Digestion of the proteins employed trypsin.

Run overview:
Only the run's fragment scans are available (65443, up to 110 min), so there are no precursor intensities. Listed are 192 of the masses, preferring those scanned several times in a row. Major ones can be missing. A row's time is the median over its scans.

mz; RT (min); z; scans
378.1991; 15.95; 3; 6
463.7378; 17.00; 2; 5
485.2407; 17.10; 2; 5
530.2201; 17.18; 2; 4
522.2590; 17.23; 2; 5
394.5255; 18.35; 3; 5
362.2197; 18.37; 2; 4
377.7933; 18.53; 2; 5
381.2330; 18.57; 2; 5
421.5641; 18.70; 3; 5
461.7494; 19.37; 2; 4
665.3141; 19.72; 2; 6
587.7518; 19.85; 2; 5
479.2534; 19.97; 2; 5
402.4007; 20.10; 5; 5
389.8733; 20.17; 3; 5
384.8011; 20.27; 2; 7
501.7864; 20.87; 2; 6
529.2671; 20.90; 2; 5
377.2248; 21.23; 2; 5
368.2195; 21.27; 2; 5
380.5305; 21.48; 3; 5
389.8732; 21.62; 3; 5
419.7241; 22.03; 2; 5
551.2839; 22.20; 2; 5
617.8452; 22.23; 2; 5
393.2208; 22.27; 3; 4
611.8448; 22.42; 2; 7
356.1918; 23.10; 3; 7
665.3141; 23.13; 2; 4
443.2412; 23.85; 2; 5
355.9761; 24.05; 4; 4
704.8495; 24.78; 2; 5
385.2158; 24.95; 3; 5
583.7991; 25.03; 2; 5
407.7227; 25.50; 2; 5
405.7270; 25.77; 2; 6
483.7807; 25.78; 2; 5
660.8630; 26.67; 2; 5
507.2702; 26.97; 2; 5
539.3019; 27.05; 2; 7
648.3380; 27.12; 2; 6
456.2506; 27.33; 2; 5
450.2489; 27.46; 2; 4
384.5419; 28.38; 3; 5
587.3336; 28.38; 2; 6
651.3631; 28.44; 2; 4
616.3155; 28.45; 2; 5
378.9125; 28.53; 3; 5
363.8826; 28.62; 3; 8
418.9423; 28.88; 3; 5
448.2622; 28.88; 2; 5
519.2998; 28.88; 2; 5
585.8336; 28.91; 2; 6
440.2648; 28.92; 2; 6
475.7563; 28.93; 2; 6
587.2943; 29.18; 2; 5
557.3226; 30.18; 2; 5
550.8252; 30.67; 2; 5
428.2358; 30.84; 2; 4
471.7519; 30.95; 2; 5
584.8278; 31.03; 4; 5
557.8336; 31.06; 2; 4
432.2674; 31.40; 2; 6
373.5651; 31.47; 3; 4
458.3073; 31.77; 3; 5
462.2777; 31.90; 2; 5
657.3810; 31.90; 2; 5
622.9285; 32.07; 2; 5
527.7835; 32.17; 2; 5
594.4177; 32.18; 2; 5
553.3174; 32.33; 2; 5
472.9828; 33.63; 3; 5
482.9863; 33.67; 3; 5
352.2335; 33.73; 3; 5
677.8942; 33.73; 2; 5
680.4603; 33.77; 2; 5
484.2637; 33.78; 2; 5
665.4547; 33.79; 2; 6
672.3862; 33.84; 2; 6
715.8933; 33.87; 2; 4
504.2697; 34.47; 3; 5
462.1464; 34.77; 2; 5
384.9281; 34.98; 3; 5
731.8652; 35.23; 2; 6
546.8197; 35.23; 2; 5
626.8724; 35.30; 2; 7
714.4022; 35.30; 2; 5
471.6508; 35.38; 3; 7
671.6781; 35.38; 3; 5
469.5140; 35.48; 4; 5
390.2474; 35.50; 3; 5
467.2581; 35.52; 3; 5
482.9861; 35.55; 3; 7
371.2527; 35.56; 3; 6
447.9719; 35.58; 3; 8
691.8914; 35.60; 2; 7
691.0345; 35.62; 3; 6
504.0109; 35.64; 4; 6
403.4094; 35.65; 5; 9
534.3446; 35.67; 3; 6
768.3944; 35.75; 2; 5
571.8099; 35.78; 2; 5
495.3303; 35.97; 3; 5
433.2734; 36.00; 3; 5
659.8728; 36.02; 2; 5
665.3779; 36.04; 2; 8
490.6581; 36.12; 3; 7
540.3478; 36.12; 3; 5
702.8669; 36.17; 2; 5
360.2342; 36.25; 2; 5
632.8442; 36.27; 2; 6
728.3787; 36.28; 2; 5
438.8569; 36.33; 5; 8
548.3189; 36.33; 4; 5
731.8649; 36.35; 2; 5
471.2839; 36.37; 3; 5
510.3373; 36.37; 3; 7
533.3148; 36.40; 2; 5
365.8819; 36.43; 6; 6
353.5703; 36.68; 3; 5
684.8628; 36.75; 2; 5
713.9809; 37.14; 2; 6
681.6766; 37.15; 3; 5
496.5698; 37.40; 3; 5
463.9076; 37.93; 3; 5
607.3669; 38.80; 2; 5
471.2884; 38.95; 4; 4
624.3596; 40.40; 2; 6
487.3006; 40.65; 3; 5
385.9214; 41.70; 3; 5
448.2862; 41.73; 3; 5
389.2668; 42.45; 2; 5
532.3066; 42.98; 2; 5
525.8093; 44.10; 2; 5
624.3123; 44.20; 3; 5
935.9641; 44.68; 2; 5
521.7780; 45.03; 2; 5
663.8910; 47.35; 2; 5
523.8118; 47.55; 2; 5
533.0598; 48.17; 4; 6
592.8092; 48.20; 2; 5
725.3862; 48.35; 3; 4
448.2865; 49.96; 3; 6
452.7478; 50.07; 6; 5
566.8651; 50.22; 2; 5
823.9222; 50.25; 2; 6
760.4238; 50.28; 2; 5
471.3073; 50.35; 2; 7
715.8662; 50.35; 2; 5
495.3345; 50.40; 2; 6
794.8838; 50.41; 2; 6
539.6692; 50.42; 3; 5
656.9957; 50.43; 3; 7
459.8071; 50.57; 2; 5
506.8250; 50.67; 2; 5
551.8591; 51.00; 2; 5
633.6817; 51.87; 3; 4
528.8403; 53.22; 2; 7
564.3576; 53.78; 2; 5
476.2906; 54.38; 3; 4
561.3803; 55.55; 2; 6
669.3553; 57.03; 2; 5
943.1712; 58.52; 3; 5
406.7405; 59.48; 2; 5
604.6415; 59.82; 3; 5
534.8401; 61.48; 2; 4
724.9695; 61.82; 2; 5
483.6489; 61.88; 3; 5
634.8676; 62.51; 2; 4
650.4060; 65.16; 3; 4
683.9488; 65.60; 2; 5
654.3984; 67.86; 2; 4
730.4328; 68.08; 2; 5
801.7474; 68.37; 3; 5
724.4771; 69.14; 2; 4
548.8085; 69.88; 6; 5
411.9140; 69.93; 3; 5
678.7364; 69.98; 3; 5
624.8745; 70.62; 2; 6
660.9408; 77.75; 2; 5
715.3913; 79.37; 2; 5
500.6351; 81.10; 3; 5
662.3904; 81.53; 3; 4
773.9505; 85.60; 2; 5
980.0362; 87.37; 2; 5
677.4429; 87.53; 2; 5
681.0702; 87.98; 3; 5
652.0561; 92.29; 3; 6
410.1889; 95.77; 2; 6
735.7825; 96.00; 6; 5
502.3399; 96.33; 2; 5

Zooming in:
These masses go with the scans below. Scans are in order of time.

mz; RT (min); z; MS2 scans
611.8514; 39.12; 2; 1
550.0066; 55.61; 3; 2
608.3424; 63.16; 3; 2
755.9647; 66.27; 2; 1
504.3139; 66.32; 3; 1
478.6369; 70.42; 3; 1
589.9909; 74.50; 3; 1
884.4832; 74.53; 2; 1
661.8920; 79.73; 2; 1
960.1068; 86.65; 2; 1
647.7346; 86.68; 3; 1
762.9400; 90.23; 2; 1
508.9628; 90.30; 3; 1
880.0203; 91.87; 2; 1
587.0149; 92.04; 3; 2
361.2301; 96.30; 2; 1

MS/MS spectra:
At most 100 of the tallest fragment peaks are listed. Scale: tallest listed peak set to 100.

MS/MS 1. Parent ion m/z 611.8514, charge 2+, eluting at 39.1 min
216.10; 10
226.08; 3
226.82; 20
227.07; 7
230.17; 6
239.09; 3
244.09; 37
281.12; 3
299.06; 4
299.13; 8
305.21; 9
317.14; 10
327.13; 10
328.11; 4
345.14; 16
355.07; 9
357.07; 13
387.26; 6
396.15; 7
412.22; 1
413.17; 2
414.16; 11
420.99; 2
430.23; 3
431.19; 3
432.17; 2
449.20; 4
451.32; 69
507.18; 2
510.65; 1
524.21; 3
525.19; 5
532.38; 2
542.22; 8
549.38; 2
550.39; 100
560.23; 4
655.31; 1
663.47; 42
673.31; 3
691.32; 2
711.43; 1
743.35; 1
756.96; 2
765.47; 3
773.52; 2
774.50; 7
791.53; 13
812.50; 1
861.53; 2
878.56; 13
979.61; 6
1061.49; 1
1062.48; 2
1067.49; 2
Fragment matches:
mz,ion
451.32,y1 +K[TMTpro]
550.39,y2 +V
663.47,y3 +I
791.53,y4 +Q
878.56,y5 +S
979.61,y6 +T
244.09,b2 +DQ
345.14,b3 +T
432.17,b4 +S
560.23,b5 +Q
673.31,b6 +I
532.38,y2-H2O
773.52,y4-H2O
774.50,y4-NH3
861.53,y5-NH3
226.08,b2-H2O
227.07,b2-NH3
327.13,b3-H2O
328.11,b3-NH3
414.16,b4-H2O
542.22,b5-H2O
655.31,b6-H2O
216.10,a2
317.14,a3
430.23,internal-TSQI
305.21,intact tag
Best candidate: DQTSQIVK[TMTpro]
Conf.: 0.99

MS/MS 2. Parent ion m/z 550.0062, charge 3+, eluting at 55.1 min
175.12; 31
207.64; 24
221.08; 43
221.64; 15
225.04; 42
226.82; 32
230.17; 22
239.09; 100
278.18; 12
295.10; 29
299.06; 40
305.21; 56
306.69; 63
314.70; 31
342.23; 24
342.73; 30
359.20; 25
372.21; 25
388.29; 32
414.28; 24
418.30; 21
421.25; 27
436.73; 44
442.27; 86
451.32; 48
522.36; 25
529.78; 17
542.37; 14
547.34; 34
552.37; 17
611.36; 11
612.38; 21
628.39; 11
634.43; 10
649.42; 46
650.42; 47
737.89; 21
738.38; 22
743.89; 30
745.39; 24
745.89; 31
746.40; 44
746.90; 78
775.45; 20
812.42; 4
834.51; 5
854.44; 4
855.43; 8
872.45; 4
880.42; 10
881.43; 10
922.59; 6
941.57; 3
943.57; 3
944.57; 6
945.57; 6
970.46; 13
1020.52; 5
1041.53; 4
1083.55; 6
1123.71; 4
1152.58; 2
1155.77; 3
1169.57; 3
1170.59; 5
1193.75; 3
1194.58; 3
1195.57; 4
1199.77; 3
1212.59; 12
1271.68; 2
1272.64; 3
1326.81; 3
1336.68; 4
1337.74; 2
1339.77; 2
Fragment matches: -
Best candidate: no peptide assigned

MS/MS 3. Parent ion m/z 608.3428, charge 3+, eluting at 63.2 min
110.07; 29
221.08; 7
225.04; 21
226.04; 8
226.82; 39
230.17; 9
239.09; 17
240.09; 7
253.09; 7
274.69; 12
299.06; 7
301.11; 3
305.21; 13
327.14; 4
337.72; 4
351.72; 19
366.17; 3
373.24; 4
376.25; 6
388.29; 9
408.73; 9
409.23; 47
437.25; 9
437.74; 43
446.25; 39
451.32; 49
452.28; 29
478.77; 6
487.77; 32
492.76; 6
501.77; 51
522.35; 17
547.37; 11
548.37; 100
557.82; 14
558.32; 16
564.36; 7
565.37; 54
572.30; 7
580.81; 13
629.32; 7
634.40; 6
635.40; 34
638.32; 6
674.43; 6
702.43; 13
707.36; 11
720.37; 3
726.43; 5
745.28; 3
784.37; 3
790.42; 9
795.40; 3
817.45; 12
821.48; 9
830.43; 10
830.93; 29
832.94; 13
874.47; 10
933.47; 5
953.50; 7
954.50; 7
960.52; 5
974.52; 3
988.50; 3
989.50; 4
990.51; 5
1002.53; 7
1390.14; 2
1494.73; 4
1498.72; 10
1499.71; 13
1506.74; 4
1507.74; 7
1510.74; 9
Fragment matches:
mz,ion
451.32,y1 +K[TMTpro]
548.37,y2 +P
274.69,y2++
635.40,y3 +S
821.48,y4 +W
452.28,b1 +[TMTpro]-F
565.37,b2 +L
702.43,b3 +H
351.72,b3++
817.45,b4 +D
409.23,b4++
874.47,b5 +G
437.74,b5++
1002.53,b6 +Q
501.77,b6++
638.32,b8++ +WS
492.76,b6-H2O++
629.32,b8-H2O++
674.43,a3
253.09,internal-HD
301.11,internal-DGQ
366.17,internal-LHD
110.07,Imm-H
305.21,intact tag
Best candidate: [TMTpro]-FLHDGQWSPK[TMTpro]
Conf.: 0.99

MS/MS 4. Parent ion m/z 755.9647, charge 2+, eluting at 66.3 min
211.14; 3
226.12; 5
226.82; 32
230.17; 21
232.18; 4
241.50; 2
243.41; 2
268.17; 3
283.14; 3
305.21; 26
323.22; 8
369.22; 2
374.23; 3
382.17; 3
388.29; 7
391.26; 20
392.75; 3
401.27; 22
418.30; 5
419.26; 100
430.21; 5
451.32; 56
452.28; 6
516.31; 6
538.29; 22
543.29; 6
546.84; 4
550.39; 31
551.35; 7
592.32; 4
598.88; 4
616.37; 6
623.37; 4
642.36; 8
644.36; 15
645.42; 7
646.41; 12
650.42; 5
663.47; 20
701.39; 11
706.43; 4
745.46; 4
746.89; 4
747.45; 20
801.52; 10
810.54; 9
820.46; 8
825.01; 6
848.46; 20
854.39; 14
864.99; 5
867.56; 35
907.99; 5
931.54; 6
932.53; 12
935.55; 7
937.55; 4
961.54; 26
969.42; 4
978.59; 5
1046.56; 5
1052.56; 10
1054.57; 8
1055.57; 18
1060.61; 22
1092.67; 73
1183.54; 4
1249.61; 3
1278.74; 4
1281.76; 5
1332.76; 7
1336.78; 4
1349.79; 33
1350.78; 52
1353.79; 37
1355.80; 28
Fragment matches:
mz,ion
451.32,y1 +K[TMTpro]
550.39,y2 +V
663.47,y3 +L
810.54,y4 +F
867.56,y5 +G
1092.67,y7 +PQ
546.84,y7++
419.26,b1 +[TMTpro]-N
516.31,b2 +P
644.36,b3 +Q
701.39,b4 +G
848.46,b5 +F
961.54,b6 +L
1060.61,b7 +V
978.59,y6-NH3
391.26,a1
616.37,a3
820.46,a5
747.45,precursor-NH3++
226.12,internal-PQ
283.14,internal-PQG
430.21,internal-PQGF
543.29,internal-PQGFL
642.36,internal-PQGFLV
305.21,intact tag
Best candidate: [TMTpro]-NPQGFLVK[TMTpro]
Conf.: 0.99
Apparently also in the isolation window: [TMTpro]-FVVK[TMTpro]NVDNSDSYLR [z=3] - y4 538.29, b2 551.35, b3 650.42, y7 854.39, y8 969.42

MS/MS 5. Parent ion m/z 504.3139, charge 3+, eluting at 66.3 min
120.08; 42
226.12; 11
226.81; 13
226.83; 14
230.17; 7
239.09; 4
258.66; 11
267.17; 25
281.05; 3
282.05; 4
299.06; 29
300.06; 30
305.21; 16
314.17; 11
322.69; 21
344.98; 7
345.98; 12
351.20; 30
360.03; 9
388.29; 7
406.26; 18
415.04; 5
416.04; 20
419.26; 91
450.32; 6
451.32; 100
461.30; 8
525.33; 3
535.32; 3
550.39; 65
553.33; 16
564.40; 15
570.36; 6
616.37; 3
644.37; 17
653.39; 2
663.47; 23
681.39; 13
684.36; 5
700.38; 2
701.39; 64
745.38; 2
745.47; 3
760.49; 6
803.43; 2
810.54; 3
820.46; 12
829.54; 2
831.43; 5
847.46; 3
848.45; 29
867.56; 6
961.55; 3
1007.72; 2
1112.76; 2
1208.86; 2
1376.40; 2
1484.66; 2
The same neutral mass as scan 4, in a different charge state and at about the same time. Recurring here: scan 4's b4, b5, b6, y1, y2, y3, y4 and y5.
Fragment matches:
mz,ion
451.32,y1 +K[TMTpro]
550.39,y2 +V
663.47,y3 +L
810.54,y4 +F
867.56,y5 +G
419.26,b1 +[TMTpro]-N
644.37,b3 +PQ
701.39,b4 +G
848.45,b5 +F
961.55,b6 +L
684.36,b4-NH3
831.43,b5-NH3
616.37,a3
820.46,a5
226.12,internal-PQ
120.08,Imm-F
305.21,intact tag
Best candidate: [TMTpro]-NPQGFLVK[TMTpro]
Conf.: 0.99

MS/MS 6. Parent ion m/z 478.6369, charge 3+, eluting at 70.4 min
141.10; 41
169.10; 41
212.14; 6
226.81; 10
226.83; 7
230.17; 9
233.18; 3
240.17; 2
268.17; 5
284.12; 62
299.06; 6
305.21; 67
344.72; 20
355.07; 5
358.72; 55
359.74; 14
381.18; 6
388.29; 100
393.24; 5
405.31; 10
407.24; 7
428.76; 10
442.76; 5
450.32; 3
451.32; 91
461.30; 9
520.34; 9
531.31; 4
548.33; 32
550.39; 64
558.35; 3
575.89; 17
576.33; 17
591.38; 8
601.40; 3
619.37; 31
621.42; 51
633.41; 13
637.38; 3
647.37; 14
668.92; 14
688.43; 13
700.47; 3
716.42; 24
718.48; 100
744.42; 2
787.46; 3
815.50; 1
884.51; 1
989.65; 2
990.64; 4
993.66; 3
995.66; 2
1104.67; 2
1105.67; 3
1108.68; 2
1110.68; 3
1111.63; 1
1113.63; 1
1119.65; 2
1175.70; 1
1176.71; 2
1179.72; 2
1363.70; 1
Fragment matches:
mz,ion
451.32,y1 +K[TMTpro]
550.39,y2 +V
718.48,y4 +AP
359.74,y4++
716.42,b5
787.46,b6 +A
884.51,b7 +P
700.47,y4-H2O
688.43,a5
268.17,internal-APV
305.21,intact tag
Best candidate: [TMTpro]-APAATAPVK[TMTpro]
Conf.: 0.35
Could also be: none of these (confidence 0.65)

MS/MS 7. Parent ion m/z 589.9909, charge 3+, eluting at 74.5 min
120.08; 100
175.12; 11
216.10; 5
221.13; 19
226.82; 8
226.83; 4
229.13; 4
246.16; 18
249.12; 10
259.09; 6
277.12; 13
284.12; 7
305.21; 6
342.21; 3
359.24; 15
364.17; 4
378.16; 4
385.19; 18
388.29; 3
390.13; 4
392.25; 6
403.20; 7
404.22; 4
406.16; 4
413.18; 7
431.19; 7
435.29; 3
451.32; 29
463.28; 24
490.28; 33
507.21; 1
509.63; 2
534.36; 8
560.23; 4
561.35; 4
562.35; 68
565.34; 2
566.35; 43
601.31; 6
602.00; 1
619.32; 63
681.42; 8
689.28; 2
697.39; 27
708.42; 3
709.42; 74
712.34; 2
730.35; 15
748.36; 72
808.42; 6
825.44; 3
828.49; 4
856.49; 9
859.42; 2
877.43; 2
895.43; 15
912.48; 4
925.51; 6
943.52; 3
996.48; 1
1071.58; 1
Fragment matches:
mz,ion
451.32,y1 +K[TMTpro]
566.35,y2 +D
697.39,y3 +M
825.44,y4 +Q
912.48,y5 +S
392.25,b1 +[TMTpro]-S
463.28,b2 +A
562.35,b3 +V
709.42,b4 +F
856.49,b5 +F
943.52,b6 +S
1071.58,b7 +Q
808.42,y4-NH3
404.22,y4-H2O++
925.51,b6-H2O
435.29,a2
534.36,a3
681.42,a4
828.49,a5
216.10,internal-SQ
120.08,Imm-F
305.21,intact tag
Best candidate: [TMTpro]-SAVFFSQMDK[TMTpro]
Conf.: 0.99

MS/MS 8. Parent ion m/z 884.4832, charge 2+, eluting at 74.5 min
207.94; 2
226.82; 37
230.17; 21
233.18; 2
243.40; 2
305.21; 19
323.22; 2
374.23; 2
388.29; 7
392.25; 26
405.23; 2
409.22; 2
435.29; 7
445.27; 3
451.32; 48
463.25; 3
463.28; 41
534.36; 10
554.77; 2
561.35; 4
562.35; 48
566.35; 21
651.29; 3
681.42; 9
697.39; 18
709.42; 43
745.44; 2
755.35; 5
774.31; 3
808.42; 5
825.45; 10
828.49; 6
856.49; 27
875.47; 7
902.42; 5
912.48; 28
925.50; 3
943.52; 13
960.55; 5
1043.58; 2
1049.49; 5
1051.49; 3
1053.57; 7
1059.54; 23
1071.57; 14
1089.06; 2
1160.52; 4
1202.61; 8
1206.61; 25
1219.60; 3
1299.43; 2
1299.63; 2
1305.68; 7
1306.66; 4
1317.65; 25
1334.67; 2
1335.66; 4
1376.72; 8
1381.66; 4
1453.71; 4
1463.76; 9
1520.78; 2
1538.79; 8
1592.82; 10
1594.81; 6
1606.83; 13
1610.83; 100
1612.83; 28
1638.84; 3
Same neutral mass as scan 7, at another charge and at about the same time. Shared peaks include scan 7's b5, b6, b7, y1, y2, y3, y4 and y5.
Fragment matches:
mz,ion
451.32,y1 +K[TMTpro]
566.35,y2 +D
697.39,y3 +M
825.45,y4 +Q
912.48,y5 +S
1059.54,y6 +F
1206.61,y7 +F
1305.68,y8 +V
1376.72,y9 +A
392.25,b1 +[TMTpro]-S
463.28,b2 +A
562.35,b3 +V
709.42,b4 +F
856.49,b5 +F
943.52,b6 +S
1071.57,b7 +Q
1202.61,b8 +M
1317.65,b9 +D
808.42,y4-NH3
445.27,b2-H2O
925.50,b6-H2O
1053.57,b7-H2O
1299.63,b9-H2O
435.29,a2
534.36,a3
681.42,a4
828.49,a5
1043.58,a7
875.47,precursor-H2O++
305.21,intact tag
Best candidate: [TMTpro]-SAVFFSQMDK[TMTpro]
Conf.: 0.99

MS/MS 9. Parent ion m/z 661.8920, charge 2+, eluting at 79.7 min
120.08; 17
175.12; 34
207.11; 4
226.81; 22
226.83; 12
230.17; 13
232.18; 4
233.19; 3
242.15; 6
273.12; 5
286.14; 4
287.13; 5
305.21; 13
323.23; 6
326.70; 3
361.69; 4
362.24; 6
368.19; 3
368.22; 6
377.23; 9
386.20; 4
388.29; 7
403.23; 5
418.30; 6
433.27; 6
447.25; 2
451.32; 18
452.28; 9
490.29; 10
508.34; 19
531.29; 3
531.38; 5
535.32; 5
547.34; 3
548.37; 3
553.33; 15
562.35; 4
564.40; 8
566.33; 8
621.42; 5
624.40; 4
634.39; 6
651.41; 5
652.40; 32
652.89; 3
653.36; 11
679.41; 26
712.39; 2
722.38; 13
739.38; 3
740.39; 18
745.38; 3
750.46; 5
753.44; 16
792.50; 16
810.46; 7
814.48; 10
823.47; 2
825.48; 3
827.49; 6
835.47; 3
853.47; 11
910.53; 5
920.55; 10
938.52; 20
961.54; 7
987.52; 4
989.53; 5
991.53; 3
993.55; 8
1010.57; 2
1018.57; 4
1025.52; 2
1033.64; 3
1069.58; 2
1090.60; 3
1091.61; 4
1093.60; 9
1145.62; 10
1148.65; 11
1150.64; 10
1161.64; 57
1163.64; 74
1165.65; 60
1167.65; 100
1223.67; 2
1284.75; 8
Fragment matches:
mz,ion
175.12,y1 +R
403.23,y3 +LD
531.29,y4 +Q
814.48,y7 +GLL
961.54,y8 +F
362.24,b1 +[TMTpro]-G
566.33,b3 +FG
679.41,b4 +L
792.50,b5 +L
920.55,b6 +Q
1033.64,b7 +L
1148.65,b8 +D
273.12,y2-NH3
386.20,y3-NH3
651.41,a4
652.89,precursor-H2O++
120.08,Imm-F
305.21,intact tag
Best candidate: [TMTpro]-GFGLLQLDR
Conf.: 0.99

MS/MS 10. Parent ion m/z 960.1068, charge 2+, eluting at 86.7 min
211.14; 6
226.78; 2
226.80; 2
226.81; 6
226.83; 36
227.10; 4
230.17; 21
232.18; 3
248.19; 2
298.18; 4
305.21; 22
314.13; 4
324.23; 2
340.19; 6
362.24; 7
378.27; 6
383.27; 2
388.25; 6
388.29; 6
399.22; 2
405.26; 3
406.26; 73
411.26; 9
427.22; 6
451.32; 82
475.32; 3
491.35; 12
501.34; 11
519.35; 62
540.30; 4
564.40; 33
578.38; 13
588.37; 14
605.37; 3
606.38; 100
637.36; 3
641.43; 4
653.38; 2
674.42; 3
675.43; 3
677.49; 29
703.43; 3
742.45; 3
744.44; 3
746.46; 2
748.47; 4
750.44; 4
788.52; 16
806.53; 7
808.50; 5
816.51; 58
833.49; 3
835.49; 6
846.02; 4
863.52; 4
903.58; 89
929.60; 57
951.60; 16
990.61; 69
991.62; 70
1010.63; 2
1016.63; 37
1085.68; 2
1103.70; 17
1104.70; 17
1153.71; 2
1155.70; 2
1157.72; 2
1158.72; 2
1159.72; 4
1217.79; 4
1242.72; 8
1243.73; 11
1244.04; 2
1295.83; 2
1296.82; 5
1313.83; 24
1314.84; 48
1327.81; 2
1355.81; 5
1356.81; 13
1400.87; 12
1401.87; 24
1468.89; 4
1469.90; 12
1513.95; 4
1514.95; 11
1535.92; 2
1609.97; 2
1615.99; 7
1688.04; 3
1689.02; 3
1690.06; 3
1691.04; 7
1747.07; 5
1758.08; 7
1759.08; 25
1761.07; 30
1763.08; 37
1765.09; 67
Fragment matches:
mz,ion
451.32,y1 +K[TMTpro]
564.40,y2 +L
677.49,y3 +L
806.53,y4 +E
903.58,y5 +P
990.61,y6 +S
1103.70,y7 +I
1313.83,y9 +PL
1400.87,y10 +S
1513.95,y11 +I
406.26,b1 +[TMTpro]-T
519.35,b2 +I
606.38,b3 +S
703.43,b4 +P
816.51,b5 +L
929.60,b6 +I
1016.63,b7 +S
1242.72,b9 +PE
1355.81,b10 +L
1468.89,b11 +L
788.52,y4-H2O
1085.68,y7-H2O
1295.83,y9-H2O
501.34,b2-H2O
588.37,b3-H2O
378.27,a1
491.35,a2
578.38,a3
675.43,a4
1327.81,a10
951.60,precursor-NH3++
211.14,internal-PL
227.10,internal-PE
298.18,internal-ISP
314.13,internal-SPE
324.23,internal-PLI
340.19,internal-PEL
411.26,internal-ISPL
427.22,internal-ISPE
637.36,internal-PLISPE
305.21,intact tag
991.62,y6 M+1
1104.70,y7 M+1
1243.73,b9 M+1
Best candidate: [TMTpro]-TISPLISPELLK[TMTpro]
Conf.: 0.99

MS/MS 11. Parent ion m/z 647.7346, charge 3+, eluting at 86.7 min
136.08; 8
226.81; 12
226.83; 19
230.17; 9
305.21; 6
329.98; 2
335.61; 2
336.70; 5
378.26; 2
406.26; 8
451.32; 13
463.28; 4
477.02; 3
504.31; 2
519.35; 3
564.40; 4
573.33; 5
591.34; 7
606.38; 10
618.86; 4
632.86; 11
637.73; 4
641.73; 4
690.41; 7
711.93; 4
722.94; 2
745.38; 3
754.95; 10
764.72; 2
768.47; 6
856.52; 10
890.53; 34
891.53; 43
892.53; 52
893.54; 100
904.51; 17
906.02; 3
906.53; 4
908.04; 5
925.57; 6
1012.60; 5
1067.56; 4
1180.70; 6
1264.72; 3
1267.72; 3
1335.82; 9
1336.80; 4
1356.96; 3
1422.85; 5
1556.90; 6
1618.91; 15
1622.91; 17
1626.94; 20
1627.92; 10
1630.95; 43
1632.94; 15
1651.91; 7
Fragment matches:
mz,ion
451.32,y1 +K[TMTpro]
564.40,y2 +L
925.57,y5 +PE[Cation:Na]L
463.28,y5++
1012.60,y6 +S
1335.82,y9 +PLI
1422.85,y10 +S
711.93,y10++
768.47,y11++ +I
406.26,b1 +[TMTpro]-T
519.35,b2 +I
606.38,b3 +S
378.26,a1
641.73,precursor-H2O+++
305.21,intact tag
Best candidate: [TMTpro]-TISPLISPELLK[TMTpro] and a sodium ion in place of a proton (+21.982 Da), position not fixed by the fragments
Conf.: 0.40
Could also be: none of these (confidence 0.60)

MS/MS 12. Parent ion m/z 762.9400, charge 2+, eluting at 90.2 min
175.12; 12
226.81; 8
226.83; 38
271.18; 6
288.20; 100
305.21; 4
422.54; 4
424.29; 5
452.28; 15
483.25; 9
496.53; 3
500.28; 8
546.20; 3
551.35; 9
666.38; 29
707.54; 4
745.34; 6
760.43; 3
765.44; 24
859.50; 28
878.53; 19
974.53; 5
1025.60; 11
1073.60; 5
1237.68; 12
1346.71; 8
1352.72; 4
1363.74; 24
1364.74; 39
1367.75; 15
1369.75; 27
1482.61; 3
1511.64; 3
Fragment matches:
mz,ion
175.12,y1 +R
288.20,y2 +I
500.28,y4 +PD
760.43,y6 +IF
859.50,y7 +V
974.53,y8 +D
1073.60,y9 +V
452.28,b1 +[TMTpro]-F
551.35,b2 +V
666.38,b3 +D
765.44,b4 +V
878.53,b5 +I
1025.60,b6 +F
1237.68,b8 +PD
271.18,y2-NH3
483.25,y4-NH3
424.29,a1
305.21,intact tag
Best candidate: [TMTpro]-FVDVIFPDIR
Conf.: 0.99

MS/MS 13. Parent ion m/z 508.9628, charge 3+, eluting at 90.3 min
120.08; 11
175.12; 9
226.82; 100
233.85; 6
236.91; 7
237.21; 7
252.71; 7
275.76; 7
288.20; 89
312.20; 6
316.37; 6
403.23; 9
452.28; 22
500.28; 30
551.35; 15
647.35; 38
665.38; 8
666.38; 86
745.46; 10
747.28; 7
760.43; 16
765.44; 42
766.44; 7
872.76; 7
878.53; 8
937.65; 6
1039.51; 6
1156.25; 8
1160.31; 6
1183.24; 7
Same neutral mass as scan 12, in a different charge state and at about the same time. The peaks in common include scan 12's b2, b3, b4, b5, y1, y2, y4 and y6.
Fragment matches:
mz,ion
175.12,y1 +R
288.20,y2 +I
403.23,y3 +D
500.28,y4 +P
647.35,y5 +F
760.43,y6 +I
452.28,b1 +[TMTpro]-F
551.35,b2 +V
666.38,b3 +D
765.44,b4 +V
878.53,b5 +I
120.08,Imm-F
Best candidate: [TMTpro]-FVDVIFPDIR
Conf.: 0.99

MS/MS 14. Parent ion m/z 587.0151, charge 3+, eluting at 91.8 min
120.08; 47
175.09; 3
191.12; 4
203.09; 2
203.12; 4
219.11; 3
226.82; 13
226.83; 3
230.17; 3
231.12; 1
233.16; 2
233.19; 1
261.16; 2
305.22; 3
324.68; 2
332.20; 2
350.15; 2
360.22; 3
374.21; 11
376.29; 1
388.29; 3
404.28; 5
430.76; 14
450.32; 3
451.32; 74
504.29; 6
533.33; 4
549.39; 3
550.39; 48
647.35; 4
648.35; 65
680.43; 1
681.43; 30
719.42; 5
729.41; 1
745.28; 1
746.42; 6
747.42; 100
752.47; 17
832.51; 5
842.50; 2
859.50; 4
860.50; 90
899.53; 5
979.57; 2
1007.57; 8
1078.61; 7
Fragment matches:
mz,ion
451.32,y1 +K[TMTpro]
550.39,y2 +V
681.43,y3 +M
752.47,y4 +A
899.53,y5 +F
404.28,b1 +[TMTpro]-V
533.33,b2 +E
648.35,b3 +D
747.42,b4 +V
860.50,b5 +L
1007.57,b6 +F
1078.61,b7 +A
729.41,b4-H2O
842.50,b5-H2O
376.29,a1
719.42,a4
832.51,a5
979.57,a6
175.09,internal-AM-CO
191.12,internal-FA-CO
203.09,internal-AM
203.12,internal-MV-CO
219.11,internal-FA
231.12,internal-MV
233.16,internal-LF-CO
261.16,internal-LF
332.20,internal-LFA
350.15,internal-FAM
120.08,Imm-F
305.22,intact tag
Best candidate: [TMTpro]-VEDVLFAMVK[TMTpro]
Conf.: 0.99

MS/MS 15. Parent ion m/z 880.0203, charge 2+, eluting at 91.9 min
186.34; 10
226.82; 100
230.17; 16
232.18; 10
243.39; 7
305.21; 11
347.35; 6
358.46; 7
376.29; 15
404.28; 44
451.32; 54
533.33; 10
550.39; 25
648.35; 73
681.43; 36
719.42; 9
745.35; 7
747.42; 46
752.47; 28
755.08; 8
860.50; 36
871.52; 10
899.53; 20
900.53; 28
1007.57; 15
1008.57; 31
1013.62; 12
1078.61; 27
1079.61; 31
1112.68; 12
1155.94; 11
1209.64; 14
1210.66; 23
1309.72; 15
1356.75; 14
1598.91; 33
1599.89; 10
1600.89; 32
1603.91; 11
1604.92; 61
Same neutral mass as scan 14, at another charge and at about the same time. Recurring here: scan 14's b5, b6, b7, y1, y2, y3, y4 and y5.
Fragment matches:
mz,ion
451.32,y1 +K[TMTpro]
550.39,y2 +V
681.43,y3 +M
752.47,y4 +A
899.53,y5 +F
404.28,b1 +[TMTpro]-V
533.33,b2 +E
648.35,b3 +D
747.42,b4 +V
860.50,b5 +L
1007.57,b6 +F
1078.61,b7 +A
1209.64,b8 +M
376.29,a1
305.21,intact tag
1079.61,b7 M+1
Best candidate: [TMTpro]-VEDVLFAMVK[TMTpro]
Conf.: 0.99

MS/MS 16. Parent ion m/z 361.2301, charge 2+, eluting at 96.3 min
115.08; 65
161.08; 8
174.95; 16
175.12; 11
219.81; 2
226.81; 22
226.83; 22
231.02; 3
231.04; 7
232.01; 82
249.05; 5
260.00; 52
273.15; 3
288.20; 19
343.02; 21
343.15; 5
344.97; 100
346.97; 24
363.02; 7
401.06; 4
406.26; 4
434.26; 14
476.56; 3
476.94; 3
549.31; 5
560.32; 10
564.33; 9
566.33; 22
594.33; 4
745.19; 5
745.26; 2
Fragment matches: -
Best candidate: unassigned

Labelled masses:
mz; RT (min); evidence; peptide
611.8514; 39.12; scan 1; DQTSQIVK[TMTpro]
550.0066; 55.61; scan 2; unknown
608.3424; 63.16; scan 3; [TMTpro]-FLHDGQWSPK[TMTpro]
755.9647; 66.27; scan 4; [TMTpro]-NPQGFLVK[TMTpro]
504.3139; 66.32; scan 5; [TMTpro]-NPQGFLVK[TMTpro]
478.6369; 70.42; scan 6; [TMTpro]-APAATAPVK[TMTpro] (only a guess)
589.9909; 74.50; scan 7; [TMTpro]-SAVFFSQMDK[TMTpro]
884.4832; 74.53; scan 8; [TMTpro]-SAVFFSQMDK[TMTpro]
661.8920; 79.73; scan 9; [TMTpro]-GFGLLQLDR
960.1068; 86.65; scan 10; [TMTpro]-TISPLISPELLK[TMTpro]
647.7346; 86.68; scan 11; [TMTpro]-TISPLISPELLK[TMTpro] + a sodium ion in place of a proton (+21.982 Da) (site open) (only a guess)
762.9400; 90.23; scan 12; [TMTpro]-FVDVIFPDIR
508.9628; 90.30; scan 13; [TMTpro]-FVDVIFPDIR
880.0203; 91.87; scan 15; [TMTpro]-VEDVLFAMVK[TMTpro]
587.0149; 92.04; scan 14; [TMTpro]-VEDVLFAMVK[TMTpro]
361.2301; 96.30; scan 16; unknown